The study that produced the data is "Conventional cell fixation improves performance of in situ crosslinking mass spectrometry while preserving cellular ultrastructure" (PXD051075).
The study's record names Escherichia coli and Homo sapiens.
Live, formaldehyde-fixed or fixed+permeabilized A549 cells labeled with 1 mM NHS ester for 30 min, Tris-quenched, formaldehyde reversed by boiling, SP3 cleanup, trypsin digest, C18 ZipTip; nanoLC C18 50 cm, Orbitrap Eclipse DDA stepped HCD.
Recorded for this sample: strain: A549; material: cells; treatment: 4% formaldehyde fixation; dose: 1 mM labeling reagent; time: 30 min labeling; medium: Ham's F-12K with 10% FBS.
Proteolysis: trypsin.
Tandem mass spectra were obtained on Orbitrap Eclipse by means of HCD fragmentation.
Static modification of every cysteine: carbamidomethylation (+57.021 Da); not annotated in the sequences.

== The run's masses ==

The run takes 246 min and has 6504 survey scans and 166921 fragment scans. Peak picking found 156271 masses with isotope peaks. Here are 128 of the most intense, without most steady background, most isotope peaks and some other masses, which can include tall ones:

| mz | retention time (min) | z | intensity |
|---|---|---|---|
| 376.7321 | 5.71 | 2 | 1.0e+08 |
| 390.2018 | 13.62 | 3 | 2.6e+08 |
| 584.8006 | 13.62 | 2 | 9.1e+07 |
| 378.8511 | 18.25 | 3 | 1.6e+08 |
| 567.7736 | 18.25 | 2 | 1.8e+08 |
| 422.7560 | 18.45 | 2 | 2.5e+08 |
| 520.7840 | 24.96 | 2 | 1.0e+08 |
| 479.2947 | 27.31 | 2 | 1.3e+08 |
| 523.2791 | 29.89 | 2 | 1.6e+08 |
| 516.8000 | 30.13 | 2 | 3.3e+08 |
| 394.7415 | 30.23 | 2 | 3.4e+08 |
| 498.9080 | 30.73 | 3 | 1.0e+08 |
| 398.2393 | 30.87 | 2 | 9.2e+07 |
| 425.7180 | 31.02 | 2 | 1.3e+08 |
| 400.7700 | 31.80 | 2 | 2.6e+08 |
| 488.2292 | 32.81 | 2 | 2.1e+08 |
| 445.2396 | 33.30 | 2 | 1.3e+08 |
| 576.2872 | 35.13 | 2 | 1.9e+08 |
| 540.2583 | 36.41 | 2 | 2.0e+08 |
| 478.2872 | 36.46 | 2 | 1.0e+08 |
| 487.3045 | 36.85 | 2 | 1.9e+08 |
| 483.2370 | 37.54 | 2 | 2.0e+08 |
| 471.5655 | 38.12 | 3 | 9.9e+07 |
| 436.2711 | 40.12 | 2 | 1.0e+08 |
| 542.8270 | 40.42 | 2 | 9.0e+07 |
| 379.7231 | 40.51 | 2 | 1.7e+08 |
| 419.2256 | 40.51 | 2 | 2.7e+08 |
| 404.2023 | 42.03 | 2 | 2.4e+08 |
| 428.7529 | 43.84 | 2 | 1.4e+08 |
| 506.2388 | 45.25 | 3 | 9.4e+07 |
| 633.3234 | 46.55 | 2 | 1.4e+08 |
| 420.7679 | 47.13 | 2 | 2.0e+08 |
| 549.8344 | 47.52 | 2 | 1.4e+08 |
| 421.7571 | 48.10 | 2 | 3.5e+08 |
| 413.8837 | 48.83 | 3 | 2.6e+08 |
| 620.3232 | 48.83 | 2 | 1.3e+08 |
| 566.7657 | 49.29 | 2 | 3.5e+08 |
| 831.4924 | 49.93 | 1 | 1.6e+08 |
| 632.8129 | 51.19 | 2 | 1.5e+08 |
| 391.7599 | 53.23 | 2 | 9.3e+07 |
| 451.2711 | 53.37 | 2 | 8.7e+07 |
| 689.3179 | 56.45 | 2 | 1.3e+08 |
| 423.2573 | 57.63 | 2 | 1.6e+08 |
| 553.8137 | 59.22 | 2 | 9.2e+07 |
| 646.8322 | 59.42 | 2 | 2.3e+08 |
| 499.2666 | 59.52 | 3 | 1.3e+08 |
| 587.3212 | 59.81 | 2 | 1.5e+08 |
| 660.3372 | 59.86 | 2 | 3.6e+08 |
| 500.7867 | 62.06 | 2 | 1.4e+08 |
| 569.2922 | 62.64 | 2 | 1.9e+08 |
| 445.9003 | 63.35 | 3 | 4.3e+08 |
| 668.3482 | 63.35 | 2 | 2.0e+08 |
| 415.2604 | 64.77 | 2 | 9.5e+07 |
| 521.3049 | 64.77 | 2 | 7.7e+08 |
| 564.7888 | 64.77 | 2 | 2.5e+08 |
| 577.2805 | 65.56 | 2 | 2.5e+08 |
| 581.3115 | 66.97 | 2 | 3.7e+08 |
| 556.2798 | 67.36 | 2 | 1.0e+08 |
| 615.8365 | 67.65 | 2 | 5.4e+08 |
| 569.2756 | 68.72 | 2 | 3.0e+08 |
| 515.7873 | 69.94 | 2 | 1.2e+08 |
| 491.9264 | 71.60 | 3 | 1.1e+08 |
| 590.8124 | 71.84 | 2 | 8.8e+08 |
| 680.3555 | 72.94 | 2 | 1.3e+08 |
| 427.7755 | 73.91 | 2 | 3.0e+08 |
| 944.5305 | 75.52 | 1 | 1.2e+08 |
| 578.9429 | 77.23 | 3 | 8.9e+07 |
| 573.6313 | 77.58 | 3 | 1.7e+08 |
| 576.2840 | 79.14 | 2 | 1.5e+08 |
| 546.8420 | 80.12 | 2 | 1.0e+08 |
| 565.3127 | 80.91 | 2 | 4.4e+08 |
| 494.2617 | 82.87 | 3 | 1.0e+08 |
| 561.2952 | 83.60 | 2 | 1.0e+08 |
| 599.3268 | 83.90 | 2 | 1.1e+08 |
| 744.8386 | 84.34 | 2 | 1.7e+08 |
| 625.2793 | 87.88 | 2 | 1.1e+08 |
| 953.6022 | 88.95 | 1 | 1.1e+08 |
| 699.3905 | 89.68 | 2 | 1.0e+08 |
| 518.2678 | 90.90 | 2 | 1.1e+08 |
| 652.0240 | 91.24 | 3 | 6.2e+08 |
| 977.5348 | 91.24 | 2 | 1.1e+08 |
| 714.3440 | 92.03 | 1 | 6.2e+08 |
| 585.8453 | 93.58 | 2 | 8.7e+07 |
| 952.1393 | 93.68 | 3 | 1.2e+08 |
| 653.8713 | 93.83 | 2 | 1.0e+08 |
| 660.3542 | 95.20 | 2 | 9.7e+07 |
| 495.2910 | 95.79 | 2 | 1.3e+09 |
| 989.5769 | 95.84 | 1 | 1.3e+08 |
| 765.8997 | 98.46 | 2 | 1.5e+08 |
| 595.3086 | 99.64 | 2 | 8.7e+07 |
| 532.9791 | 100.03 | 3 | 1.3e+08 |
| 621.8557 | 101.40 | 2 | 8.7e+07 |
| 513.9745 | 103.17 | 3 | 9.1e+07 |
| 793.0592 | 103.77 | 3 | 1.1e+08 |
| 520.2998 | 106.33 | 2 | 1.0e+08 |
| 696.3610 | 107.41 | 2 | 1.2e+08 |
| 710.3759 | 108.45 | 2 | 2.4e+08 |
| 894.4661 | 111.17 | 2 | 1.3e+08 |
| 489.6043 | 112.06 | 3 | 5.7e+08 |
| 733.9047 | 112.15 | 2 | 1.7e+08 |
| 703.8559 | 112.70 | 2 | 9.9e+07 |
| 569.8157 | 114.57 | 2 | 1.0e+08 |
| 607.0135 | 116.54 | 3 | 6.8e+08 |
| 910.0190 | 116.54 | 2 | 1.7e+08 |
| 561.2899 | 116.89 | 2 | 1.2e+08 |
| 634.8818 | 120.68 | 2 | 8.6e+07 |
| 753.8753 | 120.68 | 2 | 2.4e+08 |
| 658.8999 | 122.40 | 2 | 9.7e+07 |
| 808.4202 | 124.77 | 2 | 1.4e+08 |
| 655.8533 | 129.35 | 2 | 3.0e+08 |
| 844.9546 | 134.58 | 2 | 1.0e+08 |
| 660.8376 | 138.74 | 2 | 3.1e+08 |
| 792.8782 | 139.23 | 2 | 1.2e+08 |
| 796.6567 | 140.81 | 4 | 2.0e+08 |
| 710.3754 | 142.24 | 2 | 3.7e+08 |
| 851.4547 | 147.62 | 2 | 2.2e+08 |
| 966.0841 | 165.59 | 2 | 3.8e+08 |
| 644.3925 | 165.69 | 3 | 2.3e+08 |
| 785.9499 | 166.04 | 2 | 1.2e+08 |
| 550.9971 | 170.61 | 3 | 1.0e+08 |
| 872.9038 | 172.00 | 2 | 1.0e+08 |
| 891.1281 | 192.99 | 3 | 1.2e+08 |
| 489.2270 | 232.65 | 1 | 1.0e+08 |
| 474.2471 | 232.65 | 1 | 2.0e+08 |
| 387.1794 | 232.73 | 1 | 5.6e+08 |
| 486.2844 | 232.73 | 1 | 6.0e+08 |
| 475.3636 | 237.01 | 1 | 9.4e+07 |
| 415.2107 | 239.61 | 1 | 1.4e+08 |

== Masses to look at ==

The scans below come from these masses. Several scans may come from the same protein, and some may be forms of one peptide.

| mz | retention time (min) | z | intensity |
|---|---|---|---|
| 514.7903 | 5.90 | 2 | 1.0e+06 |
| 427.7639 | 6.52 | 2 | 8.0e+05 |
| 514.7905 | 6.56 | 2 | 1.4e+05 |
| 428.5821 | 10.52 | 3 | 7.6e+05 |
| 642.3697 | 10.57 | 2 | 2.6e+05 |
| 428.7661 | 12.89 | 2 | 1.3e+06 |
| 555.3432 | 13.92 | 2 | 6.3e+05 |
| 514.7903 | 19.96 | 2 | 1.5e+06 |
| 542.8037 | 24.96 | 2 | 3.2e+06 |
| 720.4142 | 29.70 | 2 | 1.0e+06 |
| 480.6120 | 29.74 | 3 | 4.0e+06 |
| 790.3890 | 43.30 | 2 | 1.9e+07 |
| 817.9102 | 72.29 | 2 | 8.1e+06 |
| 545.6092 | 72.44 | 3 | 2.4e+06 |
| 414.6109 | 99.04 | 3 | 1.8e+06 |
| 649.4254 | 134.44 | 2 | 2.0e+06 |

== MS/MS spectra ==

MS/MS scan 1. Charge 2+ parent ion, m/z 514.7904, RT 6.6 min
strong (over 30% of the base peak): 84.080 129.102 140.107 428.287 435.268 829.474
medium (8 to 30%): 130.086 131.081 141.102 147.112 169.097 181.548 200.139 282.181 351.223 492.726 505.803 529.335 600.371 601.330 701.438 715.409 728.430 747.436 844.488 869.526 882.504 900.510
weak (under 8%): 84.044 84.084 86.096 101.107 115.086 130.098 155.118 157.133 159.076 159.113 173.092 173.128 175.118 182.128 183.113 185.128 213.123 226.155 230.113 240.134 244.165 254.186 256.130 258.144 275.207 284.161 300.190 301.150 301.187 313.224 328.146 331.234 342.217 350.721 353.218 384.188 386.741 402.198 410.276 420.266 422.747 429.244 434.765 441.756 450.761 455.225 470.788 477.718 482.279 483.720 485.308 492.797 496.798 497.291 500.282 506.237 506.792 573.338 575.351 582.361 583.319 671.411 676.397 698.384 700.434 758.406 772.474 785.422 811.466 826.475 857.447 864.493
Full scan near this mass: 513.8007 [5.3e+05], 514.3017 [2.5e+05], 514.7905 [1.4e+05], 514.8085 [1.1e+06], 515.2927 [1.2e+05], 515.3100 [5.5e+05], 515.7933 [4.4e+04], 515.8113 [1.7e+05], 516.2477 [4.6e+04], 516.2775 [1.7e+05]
Ion assignments:
y1 +K: 147.112
y2 +P: 244.165
y3 +K[+56.0262]: 428.287
y4 +G: 485.308
y7 +SGE: 758.406
b2 +KA: 200.139
b7++: 301.150
b8 +K[+56.0262]: 785.422
y1-H2O: 129.102
y1-NH3: 130.086
y2-H2O: 226.155
y3-H2O: 410.276
b2-H2O: 182.128
b2-NH3: 183.113
a1: 101.107
E-H2O immonium: 84.044
K-NH3 immonium: 84.080
Proposed peptide: KAASGEGK[+56.0262]PK (0.90)
Protein: Histone H1.3 (H1-3, P16402)

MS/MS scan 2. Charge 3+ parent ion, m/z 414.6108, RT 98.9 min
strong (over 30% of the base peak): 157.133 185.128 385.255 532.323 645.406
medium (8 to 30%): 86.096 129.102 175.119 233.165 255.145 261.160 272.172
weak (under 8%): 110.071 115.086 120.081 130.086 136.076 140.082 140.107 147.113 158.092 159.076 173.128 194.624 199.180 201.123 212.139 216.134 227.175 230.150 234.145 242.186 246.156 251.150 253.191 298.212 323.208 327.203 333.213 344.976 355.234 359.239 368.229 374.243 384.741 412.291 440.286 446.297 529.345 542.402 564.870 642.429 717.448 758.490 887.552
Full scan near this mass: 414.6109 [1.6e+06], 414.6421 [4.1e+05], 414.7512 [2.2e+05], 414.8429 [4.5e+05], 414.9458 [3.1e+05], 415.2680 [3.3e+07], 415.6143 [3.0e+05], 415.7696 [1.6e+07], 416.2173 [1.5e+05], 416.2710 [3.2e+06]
Ion assignments:
y1 +K: 147.113
y2 +S: 234.145
y3 +V: 333.213
y4 +L: 446.297
y6 +K[+56.0262]S: 717.448
y8 +GL: 887.552
y10++ +KL: 564.870
b2 +IK: 242.186
b4 +LG: 412.291
y1-H2O: 129.102
y1-NH3: 130.086
y2-H2O: 216.134
L/I immonium: 86.096
Proposed peptide: IKLGLK[+56.0262]SLVSK (0.20) / IKLGIK[+56.0262]SLVSK (0.20) / none of these (0.60)
Protein: Histone H1.3 (H1-3, P16402) (or a close relative), if the peptide is right

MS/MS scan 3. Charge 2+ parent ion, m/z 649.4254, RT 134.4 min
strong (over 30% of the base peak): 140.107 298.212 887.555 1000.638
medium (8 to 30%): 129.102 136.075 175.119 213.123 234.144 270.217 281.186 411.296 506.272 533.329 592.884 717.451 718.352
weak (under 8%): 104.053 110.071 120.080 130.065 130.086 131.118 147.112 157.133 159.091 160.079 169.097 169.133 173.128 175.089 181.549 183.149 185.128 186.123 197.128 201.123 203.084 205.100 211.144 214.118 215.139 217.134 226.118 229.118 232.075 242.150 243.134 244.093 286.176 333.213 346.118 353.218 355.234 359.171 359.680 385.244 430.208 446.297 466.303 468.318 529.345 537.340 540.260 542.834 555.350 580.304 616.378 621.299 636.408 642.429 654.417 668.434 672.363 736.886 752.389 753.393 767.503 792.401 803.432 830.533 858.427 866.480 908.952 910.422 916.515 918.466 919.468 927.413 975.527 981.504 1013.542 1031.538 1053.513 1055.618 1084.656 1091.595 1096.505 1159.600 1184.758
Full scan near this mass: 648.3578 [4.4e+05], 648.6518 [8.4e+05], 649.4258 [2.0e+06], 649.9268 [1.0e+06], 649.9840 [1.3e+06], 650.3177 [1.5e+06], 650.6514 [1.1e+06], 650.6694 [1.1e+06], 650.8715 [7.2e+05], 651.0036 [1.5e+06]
Ion assignments:
y1 +K: 147.112
y2 +S: 234.144
y3 +V: 333.213
y4 +L: 446.297
y5 +S: 533.329
y6 +K[+56.0262]: 717.451
y7 +L: 830.533
y8 +G: 887.555
y9 +L: 1000.638
y10 +K[+56.0262]: 1184.758
y10++: 592.884
b2 +IK[+56.0262]: 298.212
b3 +L: 411.296
b4 +G: 468.318
y1-H2O: 129.102
y1-NH3: 130.086
b2-NH3: 281.186
a2: 270.217
int(SL-CO): 173.128
int(SL): 201.123
int(K[+56.0262]LG): 355.234
int(LK[+56.0262]S): 385.244
Proposed peptide: IK[+56.0262]LGLK[+56.0262]SLVSK (0.45) / IK[+56.0262]LGIK[+56.0262]SLVSK (0.45)
Protein: Histone H1.3 (H1-3, P16402) (or a close relative)

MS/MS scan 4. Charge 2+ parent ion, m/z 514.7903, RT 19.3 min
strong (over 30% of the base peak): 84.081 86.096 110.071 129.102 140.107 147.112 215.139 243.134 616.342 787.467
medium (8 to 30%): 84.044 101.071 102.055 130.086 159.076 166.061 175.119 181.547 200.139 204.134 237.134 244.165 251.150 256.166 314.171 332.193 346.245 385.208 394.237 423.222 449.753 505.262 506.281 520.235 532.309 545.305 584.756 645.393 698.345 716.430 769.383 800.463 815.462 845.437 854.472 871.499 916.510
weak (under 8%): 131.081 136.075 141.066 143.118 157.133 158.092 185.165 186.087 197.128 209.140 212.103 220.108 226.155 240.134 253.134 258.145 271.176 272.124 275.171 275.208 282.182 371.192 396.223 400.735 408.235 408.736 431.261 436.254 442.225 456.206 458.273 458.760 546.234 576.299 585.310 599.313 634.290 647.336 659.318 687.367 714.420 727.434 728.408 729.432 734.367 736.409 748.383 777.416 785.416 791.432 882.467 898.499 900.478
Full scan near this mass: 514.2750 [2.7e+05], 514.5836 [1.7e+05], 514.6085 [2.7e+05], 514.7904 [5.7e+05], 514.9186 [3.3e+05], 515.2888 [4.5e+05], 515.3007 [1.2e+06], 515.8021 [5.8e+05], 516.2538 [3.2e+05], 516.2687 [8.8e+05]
Ion assignments:
y1 +K: 147.112
y2 +P: 244.165
y9: 900.478
b2 +KA: 200.139
b3 +A: 271.176
b8: 785.416
b9 +P: 882.467
y1-H2O: 129.102
y1-NH3: 130.086
y2-H2O: 226.155
y7-NH3++: 371.192
y9-NH3++: 442.225
a9: 854.472
parent-NH3++: 506.281
E-H2O immonium: 84.044
K-NH3 immonium: 84.081
E immonium: 102.055
Proposed peptide: KAASGEGK[+56.0262]PK (0.40) / none of these (0.60)
Protein: Histone H1.3 (H1-3, P16402), if the peptide is right

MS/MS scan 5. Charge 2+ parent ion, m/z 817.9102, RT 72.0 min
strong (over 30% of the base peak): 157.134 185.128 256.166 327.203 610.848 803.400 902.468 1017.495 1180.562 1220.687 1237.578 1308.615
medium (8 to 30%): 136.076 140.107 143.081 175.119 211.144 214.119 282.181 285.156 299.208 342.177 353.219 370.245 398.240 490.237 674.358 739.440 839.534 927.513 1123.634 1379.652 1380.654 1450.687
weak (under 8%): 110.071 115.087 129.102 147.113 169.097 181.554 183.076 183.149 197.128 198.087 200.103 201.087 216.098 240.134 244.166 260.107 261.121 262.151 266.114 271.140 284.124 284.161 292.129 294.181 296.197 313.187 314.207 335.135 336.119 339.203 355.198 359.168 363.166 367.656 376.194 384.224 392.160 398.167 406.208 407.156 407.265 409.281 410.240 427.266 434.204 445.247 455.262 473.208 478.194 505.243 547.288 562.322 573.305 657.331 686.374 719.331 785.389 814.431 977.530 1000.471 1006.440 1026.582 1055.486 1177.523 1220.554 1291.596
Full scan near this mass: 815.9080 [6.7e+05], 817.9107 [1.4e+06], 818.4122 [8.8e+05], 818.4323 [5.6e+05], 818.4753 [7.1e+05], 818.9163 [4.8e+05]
Ion assignments:
y1 +R: 175.119
y2 +S: 262.151
y3 +N: 376.194
y4 +N: 490.237
y5 +K[+56.0262]: 674.358
y6 +E: 803.400
y7 +V: 902.468
y8 +D: 1017.495
y9 +Y: 1180.562
y10 +G: 1237.578
y11 +A: 1308.615
y12 +A: 1379.652
y13 +A: 1450.687
b2 +AL: 185.128
b3 +A: 256.166
b4 +A: 327.203
b5 +A: 398.240
b6 +G: 455.262
y3-NH3: 359.168
y4-NH3: 473.208
y5-NH3: 657.331
y6-H2O: 785.389
y8-NH3: 1000.471
y10-NH3: 1220.554
y11-NH3: 1291.596
a2: 157.134
a4: 299.208
a5: 370.245
a6: 427.266
int(AA-CO): 115.087
int(AA): 143.081
int(AAG): 200.103
int(AAA): 214.119
int(AAAG): 271.140
int(AGY): 292.129
int(GYD): 336.119
int(AAGY): 363.166
int(AGYD): 407.156
Y immonium: 136.076
y12 13C: 1380.654
Proposed peptide: ALAAAGYDVEK[+56.0262]NNSR (0.90)
Protein: Histone H1.3 (H1-3, P16402) (or a close relative)

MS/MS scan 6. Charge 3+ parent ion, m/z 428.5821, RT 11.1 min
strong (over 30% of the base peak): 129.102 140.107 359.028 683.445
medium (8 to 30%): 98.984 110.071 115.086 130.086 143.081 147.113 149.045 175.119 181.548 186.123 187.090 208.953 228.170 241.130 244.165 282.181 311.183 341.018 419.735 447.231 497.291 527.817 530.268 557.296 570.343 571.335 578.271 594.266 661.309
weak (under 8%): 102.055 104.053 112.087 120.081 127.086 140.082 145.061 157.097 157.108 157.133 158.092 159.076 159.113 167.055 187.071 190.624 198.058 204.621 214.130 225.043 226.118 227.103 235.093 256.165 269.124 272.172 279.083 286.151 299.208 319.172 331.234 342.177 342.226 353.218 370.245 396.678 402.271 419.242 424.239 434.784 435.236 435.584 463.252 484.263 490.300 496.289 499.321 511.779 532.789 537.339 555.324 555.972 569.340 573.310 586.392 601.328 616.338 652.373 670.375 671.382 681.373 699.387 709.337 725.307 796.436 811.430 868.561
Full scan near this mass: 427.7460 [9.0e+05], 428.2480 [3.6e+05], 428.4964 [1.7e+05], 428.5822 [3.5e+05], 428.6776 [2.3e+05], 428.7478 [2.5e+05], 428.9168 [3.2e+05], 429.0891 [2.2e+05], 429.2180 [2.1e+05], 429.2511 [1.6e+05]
Ion assignments:
y1 +K: 147.113
y2 +K[+56.0262]: 331.234
y3 +A: 402.271
y4 +K[+56.0262]: 586.392
y5 +P: 683.445
y5++: 342.226
y7 +GK: 868.561
y7++: 434.784
y9++ +GE: 527.817
y10++ +S: 571.335
b2 +AA: 143.081
y1-H2O: 129.102
y1-NH3: 130.086
y8-H2O++: 490.300
b4-H2O: 269.124
a2: 115.086
E immonium: 102.055
Proposed peptide: AASGEGKPK[+56.0262]AK[+56.0262]K (0.90)
Protein: Histone H1.3 (H1-3, P16402)

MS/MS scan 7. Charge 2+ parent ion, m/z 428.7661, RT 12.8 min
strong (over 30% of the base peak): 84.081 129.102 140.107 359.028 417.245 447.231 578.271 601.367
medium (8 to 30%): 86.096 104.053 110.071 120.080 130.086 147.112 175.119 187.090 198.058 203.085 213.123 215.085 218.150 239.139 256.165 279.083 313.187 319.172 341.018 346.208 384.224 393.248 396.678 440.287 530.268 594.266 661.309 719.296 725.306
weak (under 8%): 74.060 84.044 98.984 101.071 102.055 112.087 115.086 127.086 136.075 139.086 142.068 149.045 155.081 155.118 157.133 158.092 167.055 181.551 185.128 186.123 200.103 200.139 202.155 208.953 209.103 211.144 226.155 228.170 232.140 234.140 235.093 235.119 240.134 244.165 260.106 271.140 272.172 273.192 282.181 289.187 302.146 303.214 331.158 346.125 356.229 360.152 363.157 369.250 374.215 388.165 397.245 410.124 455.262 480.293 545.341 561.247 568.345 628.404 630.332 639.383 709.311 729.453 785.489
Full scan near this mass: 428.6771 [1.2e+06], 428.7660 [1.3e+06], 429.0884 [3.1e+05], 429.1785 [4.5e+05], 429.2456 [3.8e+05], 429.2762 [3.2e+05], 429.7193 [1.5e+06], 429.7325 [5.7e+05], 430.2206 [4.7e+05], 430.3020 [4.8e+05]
Ion assignments:
y1 +K: 147.112
y2 +A: 218.150
y3 +A: 289.187
y4 +G: 346.208
y5 +A: 417.245
y6 +K[+56.0262]: 601.367
y7 +K[+56.0262]: 785.489
y7++: 393.248
b2 +AK[+56.0262]: 256.165
b3 +K[+56.0262]: 440.287
b5 +AG: 568.345
b6 +A: 639.383
y1-H2O: 129.102
y1-NH3: 130.086
y2-H2O: 200.139
b2-NH3: 239.139
a2: 228.170
int(AGA): 200.103
int(AGAA): 271.140
int(K[+56.0262]AG): 313.187
int(K[+56.0262]AGA): 384.224
K-NH3 immonium: 84.081
Proposed peptide: AK[+56.0262]K[+56.0262]AGAAK (0.90)
Protein: Histone H1.3 (H1-3, P16402) (or a close relative)

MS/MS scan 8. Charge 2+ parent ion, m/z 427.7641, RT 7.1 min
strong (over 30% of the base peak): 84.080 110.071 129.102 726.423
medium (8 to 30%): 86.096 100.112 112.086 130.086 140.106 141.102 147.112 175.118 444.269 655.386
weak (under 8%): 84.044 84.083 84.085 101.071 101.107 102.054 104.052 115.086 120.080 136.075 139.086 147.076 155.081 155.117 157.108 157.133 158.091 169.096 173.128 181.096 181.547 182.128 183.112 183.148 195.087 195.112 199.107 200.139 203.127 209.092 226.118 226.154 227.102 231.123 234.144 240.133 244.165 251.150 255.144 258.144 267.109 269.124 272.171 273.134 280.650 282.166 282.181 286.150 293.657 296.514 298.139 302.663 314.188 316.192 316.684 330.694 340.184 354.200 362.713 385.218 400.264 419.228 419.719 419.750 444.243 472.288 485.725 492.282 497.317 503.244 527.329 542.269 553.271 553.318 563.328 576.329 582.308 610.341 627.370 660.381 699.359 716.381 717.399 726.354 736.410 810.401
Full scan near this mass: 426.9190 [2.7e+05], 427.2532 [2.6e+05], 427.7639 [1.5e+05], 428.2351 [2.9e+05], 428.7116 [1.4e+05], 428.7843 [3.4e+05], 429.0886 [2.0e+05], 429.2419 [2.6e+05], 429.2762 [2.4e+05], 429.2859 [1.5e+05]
Ion assignments:
y1 +R: 175.118
y2 +P: 272.171
y4 +AK[+56.0262]: 527.329
y6 +GA: 655.386
y7 +A: 726.423
b2 +KA: 200.139
y1-H2O: 157.108
y1-NH3: 158.091
y2-NH3: 255.144
b2-H2O: 182.128
b2-NH3: 183.112
b3-NH3: 240.133
a1: 101.107
K-NH3 immonium: 84.080
R-NH3 immonium: 112.086
Proposed peptide: KAGAAK[+56.0262]PR (0.85) / none of these (0.15)
Protein: Histone H1.3 (H1-3, P16402)

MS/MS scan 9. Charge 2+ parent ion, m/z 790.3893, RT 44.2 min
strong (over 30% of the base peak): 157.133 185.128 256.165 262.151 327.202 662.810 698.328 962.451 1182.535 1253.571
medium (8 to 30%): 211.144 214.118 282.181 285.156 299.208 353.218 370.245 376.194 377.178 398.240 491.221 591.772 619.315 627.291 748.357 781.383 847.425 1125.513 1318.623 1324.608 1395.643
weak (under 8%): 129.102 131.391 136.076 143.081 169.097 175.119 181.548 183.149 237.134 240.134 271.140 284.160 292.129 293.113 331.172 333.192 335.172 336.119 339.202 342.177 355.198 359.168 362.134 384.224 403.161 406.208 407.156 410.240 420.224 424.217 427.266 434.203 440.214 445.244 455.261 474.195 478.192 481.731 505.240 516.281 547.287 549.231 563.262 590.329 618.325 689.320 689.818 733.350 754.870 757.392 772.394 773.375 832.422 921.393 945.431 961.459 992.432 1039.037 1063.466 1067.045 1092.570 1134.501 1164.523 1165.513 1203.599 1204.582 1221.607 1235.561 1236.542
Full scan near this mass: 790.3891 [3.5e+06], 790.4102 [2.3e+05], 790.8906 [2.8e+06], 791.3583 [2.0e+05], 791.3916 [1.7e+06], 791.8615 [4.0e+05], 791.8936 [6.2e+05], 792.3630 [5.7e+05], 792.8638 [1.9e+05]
Against scan 5, the neutral mass is about 55.04 Da lighter. The peaks in common include scan 5's b2, b3, b4, b5, b6, y1 and y2. Shifted by that mass: scan 5's y5 to 619.315, y6 to 748.357, y7 to 847.425, y8 to 962.451, y9 to 1125.513.
Ion assignments:
y1 +R: 175.119
y2 +S: 262.151
y3 +N[+0.9840]: 377.178
y4 +N: 491.221
y5 +K: 619.315
y6 +E: 748.357
y7 +V: 847.425
y7++: 424.217
y8 +D: 962.451
y8++: 481.731
y9 +Y: 1125.513
y9++: 563.262
y10 +G: 1182.535
y10++: 591.772
y11 +A: 1253.571
y11++: 627.291
y12 +A: 1324.608
y12++: 662.810
y13 +A: 1395.643
y13++: 698.328
y14++ +L: 754.870
b2 +AL: 185.128
b3 +A: 256.165
b4 +A: 327.202
b5 +A: 398.240
b6 +G: 455.261
b7 +Y: 618.325
b8 +D: 733.350
b9 +V: 832.422
b10 +E: 961.459
b12 +KN: 1203.599
b13 +N[+0.9840]: 1318.623
y3-H2O: 359.168
y4-NH3: 474.195
y8-NH3: 945.431
y10-H2O: 1164.523
y10-NH3: 1165.513
y11-H2O: 1235.561
y11-NH3: 1236.542
y13-H2O++: 689.320
y13-NH3++: 689.818
a2: 157.133
a4: 299.208
a5: 370.245
a6: 427.266
a7: 590.329
parent-H2O++: 781.383
int(AA): 143.081
int(AAA): 214.118
int(AAAG): 271.140
int(AGY): 292.129
int(GYD): 336.119
int(AGYD): 407.156
Y immonium: 136.076
Proposed peptide: ALAAAGYDVEKNN[+0.9840]SR (0.80) / ALAAAGYDVEKN[+0.9840]NSR (0.20)
Protein: Histone H1.3 (H1-3, P16402) (or a close relative)

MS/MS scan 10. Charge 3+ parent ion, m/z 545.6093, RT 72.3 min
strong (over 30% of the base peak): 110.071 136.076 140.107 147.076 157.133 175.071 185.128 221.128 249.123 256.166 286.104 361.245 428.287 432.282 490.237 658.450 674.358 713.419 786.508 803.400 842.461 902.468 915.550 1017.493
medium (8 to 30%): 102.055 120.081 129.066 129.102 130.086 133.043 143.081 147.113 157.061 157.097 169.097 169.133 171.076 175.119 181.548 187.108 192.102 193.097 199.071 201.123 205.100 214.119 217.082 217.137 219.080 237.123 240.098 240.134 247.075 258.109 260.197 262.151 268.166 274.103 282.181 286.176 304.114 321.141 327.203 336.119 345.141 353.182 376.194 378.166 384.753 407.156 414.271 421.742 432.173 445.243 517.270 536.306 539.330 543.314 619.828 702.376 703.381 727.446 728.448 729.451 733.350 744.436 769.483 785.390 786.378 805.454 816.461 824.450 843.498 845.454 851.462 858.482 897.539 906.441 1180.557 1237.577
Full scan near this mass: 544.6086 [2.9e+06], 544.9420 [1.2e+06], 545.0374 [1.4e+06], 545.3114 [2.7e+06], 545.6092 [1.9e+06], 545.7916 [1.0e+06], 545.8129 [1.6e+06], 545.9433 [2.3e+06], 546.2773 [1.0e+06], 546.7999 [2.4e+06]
Same neutral mass as scan 5, in a different charge state and at about the same time. Shared peaks include that scan's y3, y4, y5, y6, y7, y8, y9 and y10.
Ion assignments:
y1 +R: 175.119
y2 +S: 262.151
y3 +N: 376.194
y4 +N: 490.237
y5 +K[+56.0262]: 674.358
y6 +E: 803.400
y7 +V: 902.468
y8 +D: 1017.493
y9 +Y: 1180.557
y10 +G: 1237.577
b2 +AL: 185.128
b3 +A: 256.166
b4 +A: 327.203
b8: 733.350
y6-H2O: 785.390
y6-NH3: 786.378
a2: 157.133
int(AAA): 214.119
int(GYD): 336.119
int(YDV): 378.166
int(AGYD): 407.156
E immonium: 102.055
Y immonium: 136.076
Proposed peptide: ALAAAGYDVEK[+56.0262]NNSR (0.90)
Protein: Histone H1.3 (H1-3, P16402) (or a close relative)

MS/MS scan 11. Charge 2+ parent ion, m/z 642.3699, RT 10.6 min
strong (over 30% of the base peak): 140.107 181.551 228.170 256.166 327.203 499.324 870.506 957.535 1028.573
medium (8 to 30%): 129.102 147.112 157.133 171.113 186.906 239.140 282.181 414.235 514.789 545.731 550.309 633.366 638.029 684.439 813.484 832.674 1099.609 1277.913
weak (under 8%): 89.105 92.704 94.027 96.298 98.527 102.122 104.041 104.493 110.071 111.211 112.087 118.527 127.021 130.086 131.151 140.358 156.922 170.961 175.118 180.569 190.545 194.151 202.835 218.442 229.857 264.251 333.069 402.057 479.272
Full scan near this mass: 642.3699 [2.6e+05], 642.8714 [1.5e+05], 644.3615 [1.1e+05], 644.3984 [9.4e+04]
Ion assignments:
y1 +K: 147.112
y4 +PK[+56.0262]A: 499.324
y6 +GK: 684.439
y7 +E: 813.484
y8 +G: 870.506
y9 +S: 957.535
y9++: 479.272
y10 +A: 1028.573
y10++: 514.789
y11 +A: 1099.609
y11++: 550.309
b2 +K[+56.0262]A: 256.166
b3 +A: 327.203
b4 +S: 414.235
y1-H2O: 129.102
y1-NH3: 130.086
b2-NH3: 239.140
a1: 157.133
a2: 228.170
parent-H2O++: 633.366
int(PK[+56.0262]): 282.181
Proposed peptide: K[+56.0262]AASGEGKPK[+56.0262]AK (0.90)
Protein: Histone H1.3 (H1-3, P16402)

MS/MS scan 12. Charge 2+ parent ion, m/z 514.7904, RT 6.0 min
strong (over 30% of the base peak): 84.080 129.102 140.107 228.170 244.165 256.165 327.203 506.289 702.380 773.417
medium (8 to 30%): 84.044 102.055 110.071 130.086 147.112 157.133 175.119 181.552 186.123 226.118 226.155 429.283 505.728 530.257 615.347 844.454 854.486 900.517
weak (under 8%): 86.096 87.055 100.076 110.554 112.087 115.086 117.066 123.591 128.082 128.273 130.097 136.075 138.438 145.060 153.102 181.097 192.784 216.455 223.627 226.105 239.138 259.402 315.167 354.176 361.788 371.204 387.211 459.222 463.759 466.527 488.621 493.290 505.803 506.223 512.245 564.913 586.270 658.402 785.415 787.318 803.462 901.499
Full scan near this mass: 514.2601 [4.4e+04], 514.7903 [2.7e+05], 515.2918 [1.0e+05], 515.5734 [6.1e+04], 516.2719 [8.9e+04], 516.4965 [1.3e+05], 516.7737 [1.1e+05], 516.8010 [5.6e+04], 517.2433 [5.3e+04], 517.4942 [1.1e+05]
Same precursor as scan 1. A modification may sit on another residue here, which would move the fragments between the two sites. Recurring here: that scan's b8, y1 and y2.
Ion assignments:
y1 +K: 147.112
y2 +P: 244.165
y4 +GK: 429.283
y6 +GE: 615.347
y7 +S: 702.380
y8 +A: 773.417
y8++: 387.211
y9 +A: 844.454
b2 +K[+56.0262]A: 256.165
b3 +A: 327.203
b8: 785.415
y1-H2O: 129.102
y1-NH3: 130.086
y2-H2O: 226.155
b2-NH3: 239.138
a1: 157.133
a2: 228.170
int(EGK): 315.167
E-H2O immonium: 84.044
K-NH3 immonium: 84.080
E immonium: 102.055
Proposed peptide: K[+56.0262]AASGEGKPK (0.90)
Protein: Histone H1.3 (H1-3, P16402)

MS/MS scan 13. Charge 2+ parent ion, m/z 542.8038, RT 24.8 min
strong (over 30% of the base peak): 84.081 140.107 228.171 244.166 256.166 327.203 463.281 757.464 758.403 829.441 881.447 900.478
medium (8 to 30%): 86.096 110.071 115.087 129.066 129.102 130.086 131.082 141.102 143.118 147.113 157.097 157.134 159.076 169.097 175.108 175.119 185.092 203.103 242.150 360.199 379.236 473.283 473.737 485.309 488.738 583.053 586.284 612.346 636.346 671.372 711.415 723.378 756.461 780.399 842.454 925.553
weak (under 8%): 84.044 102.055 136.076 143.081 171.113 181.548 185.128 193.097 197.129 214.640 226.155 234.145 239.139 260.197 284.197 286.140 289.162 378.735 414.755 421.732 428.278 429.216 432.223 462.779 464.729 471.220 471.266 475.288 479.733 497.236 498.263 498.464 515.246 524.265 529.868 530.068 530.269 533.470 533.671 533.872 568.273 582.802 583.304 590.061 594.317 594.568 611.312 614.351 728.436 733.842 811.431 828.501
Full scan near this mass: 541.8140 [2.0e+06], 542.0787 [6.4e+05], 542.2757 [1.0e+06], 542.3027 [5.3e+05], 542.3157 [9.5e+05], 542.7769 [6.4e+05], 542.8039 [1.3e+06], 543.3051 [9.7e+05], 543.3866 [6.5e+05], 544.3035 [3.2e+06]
Compared with scan 1, the neutral mass is about 56.03 Da heavier. Shared peaks include that scan's y1, y2, y4 and y7. Moved by the same mass: that scan's b2 to 256.166.
Ion assignments:
y1 +K: 147.113
y2 +P: 244.166
y4 +GK[+56.0262]: 485.309
y5 +E: 614.351
y6 +G: 671.372
y7 +S: 758.403
y8 +A: 829.441
y9 +A: 900.478
b2 +K[+56.0262]A: 256.166
b3 +A: 327.203
y1-H2O: 129.102
y1-NH3: 130.086
y2-H2O: 226.155
y8-H2O: 811.431
b2-NH3: 239.139
a1: 157.134
a2: 228.171
E-H2O immonium: 84.044
K-NH3 immonium: 84.081
E immonium: 102.055
Proposed peptide: K[+56.0262]AASGEGK[+56.0262]PK (0.90)
Protein: Histone H1.3 (H1-3, P16402)

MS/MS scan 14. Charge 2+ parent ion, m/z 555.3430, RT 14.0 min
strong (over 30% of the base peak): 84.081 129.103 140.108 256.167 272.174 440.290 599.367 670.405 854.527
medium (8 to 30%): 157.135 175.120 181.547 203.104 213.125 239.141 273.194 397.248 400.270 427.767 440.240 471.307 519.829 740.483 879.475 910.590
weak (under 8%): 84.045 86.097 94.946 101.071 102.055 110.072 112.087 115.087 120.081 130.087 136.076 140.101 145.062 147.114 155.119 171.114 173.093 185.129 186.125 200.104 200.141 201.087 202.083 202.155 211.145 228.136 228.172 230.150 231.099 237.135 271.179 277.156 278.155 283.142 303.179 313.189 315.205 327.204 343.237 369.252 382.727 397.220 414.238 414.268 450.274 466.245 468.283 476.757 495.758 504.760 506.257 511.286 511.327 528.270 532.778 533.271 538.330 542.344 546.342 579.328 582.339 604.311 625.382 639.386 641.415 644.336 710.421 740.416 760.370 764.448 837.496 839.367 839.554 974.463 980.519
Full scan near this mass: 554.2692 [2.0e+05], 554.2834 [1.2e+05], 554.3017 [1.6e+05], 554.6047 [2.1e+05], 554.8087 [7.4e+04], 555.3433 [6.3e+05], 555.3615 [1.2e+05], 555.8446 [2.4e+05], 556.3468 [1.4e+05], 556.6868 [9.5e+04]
Relative to scan 7, the neutral mass is about 253.15 Da heavier. The peaks in common include scan 7's b2, b3 and b6. Moved by the same mass: scan 7's y1 to 400.270 (y3 here), y2 to 471.307 (y4 here), y3 to 542.344 (y5 here), y4 to 599.367 (y6 here), y5 to 670.405 (y7 here).
Ion assignments:
y1 +R: 175.120
y2 +P: 272.174
y3 +K: 400.270
y4 +A: 471.307
y5 +A: 542.344
y6 +G: 599.367
y7 +A: 670.405
y8 +K[+56.0262]: 854.527
y8++: 427.767
y9++ +K[+56.0262]: 519.829
b2 +AK[+56.0262]: 256.167
b3 +K[+56.0262]: 440.290
b4 +A: 511.327
b6 +GA: 639.386
b7 +A: 710.421
y6-NH3: 582.339
y8-NH3: 837.496
b2-NH3: 239.141
a2: 228.172
parent-H2O++: 546.342
int(AGA): 200.104
int(AK): 200.141
int(AAK): 271.179
int(K[+56.0262]AG): 313.189
int(K[+56.0262]K[+56.0262]): 369.252
K-NH3 immonium: 84.081
R-NH3 immonium: 112.087
Proposed peptide: AK[+56.0262]K[+56.0262]AGAAKPR (0.90)
Protein: Histone H1.3 (H1-3, P16402)

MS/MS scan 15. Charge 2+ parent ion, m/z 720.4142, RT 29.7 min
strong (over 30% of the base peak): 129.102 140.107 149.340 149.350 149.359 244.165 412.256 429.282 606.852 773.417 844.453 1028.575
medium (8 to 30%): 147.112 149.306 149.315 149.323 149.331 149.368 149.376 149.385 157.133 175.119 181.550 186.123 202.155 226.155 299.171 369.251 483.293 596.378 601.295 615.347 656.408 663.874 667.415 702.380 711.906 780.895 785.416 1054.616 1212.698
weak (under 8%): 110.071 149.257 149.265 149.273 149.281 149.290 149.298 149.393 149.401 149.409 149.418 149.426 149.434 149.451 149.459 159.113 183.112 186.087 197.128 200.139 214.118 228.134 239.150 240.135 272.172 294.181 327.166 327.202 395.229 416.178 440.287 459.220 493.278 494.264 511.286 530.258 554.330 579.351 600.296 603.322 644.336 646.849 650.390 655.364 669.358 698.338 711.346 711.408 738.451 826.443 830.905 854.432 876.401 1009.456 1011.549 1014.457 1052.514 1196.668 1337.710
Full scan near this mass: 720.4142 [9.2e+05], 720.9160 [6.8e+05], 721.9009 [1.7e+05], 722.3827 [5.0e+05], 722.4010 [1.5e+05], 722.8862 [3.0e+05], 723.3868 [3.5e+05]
Against scan 1, the neutral mass is about 411.25 Da heavier. The peaks in common include that scan's y1 and y2. Moved by the same mass: that scan's b8 to 1196.668 (b11 here).
Ion assignments:
y1 +K: 147.112
y2 +P: 244.165
y4 +GK: 429.282
y6 +GE: 615.347
y7 +S: 702.380
y8 +A: 773.417
y9 +A: 844.453
y10 +K[+56.0262]: 1028.575
y11 +K[+56.0262]: 1212.698
y11++: 606.852
y12++ +N: 663.874
b2 +LN: 228.134
b3 +K[+56.0262]: 412.256
b4 +K[+56.0262]: 596.378
b5 +A: 667.415
b6 +A: 738.451
b9 +SGE: 1011.549
b11 +GK: 1196.668
y1-H2O: 129.102
y2-H2O: 226.155
y6-H2O++: 299.171
y9-H2O: 826.443
y12-NH3++: 655.364
b3-NH3: 395.229
b4-NH3: 579.351
b5-NH3: 650.390
a2: 200.139
parent-H2O++: 711.408
parent-NH3++: 711.906
int(GK): 186.123
int(K[+56.0262]AA): 327.202
int(K[+56.0262]K[+56.0262]): 369.251
int(K[+56.0262]K[+56.0262]A): 440.287
int(NK[+56.0262]K[+56.0262]): 483.293
int(NK[+56.0262]K[+56.0262]A): 554.330
Proposed peptide: LNK[+56.0262]K[+56.0262]AASGEGKPK (0.90)
Protein: Histone H1.3 (H1-3, P16402)

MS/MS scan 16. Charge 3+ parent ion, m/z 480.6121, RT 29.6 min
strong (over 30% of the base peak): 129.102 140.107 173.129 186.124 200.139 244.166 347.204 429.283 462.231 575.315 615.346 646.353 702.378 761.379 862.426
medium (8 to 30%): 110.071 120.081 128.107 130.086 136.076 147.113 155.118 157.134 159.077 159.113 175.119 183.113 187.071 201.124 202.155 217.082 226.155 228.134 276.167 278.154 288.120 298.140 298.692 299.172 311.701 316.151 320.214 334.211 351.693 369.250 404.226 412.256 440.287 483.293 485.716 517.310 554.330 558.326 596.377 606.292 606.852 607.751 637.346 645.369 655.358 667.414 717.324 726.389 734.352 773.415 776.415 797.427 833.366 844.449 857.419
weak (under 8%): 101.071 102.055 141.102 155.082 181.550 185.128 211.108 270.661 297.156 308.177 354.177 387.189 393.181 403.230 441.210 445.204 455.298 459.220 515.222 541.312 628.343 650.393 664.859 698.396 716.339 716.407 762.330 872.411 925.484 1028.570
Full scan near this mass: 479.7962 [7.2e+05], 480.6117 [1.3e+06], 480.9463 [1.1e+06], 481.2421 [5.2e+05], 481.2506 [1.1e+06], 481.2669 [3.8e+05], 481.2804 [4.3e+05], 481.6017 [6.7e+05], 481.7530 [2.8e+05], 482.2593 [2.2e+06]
The same neutral mass as scan 15, in a different charge state and at about the same time. Shared peaks include scan 15's y2, y4, y6, y7, y8, y9, y10 and y11++.
Ion assignments:
y1 +K: 147.113
y2 +P: 244.166
y4 +GK: 429.283
y5 +E: 558.326
y6 +G: 615.346
y6++: 308.177
y7 +S: 702.378
y7++: 351.693
y8 +A: 773.415
y9 +A: 844.449
y10 +K[+56.0262]: 1028.570
y11++ +K[+56.0262]: 606.852
b2 +LN: 228.134
b3 +K[+56.0262]: 412.256
b4 +K[+56.0262]: 596.377
b4++: 298.692
b5 +A: 667.414
b5++: 334.211
y1-H2O: 129.102
y1-NH3: 130.086
y2-H2O: 226.155
y5-H2O++: 270.661
y6-H2O++: 299.172
y12-NH3++: 655.358
b2-NH3: 211.108
b5-NH3: 650.393
a2: 200.139
int(K[+56.0262]K[+56.0262]A): 440.287
int(NK[+56.0262]K[+56.0262]): 483.293
int(NK[+56.0262]K[+56.0262]A): 554.330
E immonium: 102.055
Proposed peptide: LNK[+56.0262]K[+56.0262]AASGEGKPK (0.90)
Protein: Histone H1.3 (H1-3, P16402)

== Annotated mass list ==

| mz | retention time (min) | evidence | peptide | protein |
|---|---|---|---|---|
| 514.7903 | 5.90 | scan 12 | K[+56.0262]AASGEGKPK | H1-3 |
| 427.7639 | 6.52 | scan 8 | KAGAAK[+56.0262]PR | H1-3 |
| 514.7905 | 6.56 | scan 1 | KAASGEGK[+56.0262]PK | H1-3 |
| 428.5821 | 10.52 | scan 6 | AASGEGKPK[+56.0262]AK[+56.0262]K | H1-3 |
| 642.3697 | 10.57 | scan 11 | K[+56.0262]AASGEGKPK[+56.0262]AK | H1-3 |
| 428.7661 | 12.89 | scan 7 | AK[+56.0262]K[+56.0262]AGAAK | H1-3 (or a close relative) |
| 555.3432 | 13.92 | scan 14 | AK[+56.0262]K[+56.0262]AGAAKPR | H1-3 |
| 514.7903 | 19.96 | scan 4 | KAASGEGK[+56.0262]PK (only a guess) | H1-3, if the peptide is right |
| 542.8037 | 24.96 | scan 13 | K[+56.0262]AASGEGK[+56.0262]PK | H1-3 |
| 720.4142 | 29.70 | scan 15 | LNK[+56.0262]K[+56.0262]AASGEGKPK | H1-3 |
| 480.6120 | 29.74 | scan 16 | LNK[+56.0262]K[+56.0262]AASGEGKPK | H1-3 |
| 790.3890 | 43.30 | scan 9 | ALAAAGYDVEKNN[+0.9840]SR (site uncertain) | H1-3 (or a close relative) |
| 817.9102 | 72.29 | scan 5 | ALAAAGYDVEK[+56.0262]NNSR | H1-3 (or a close relative) |
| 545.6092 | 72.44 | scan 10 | ALAAAGYDVEK[+56.0262]NNSR | H1-3 (or a close relative) |
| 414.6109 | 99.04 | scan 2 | IKLGLK[+56.0262]SLVSK (only a guess) | H1-3 (or a close relative), if the peptide is right |
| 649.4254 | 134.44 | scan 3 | IK[+56.0262]LGLK[+56.0262]SLVSK (I or L uncertain) | H1-3 (or a close relative) |

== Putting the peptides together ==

- Scans 1, 3, 5, 6, 7, 8, 9, 10, 11, 12, 13, 14, 15 and 16: 9 peptides of Histone H1.3 (H1-3, P16402). These scans cover residues 66-91 and 108-130 of its 221 residues. 3 of the peptides could also come from a close relative. Scans 2 and 4 may belong here too.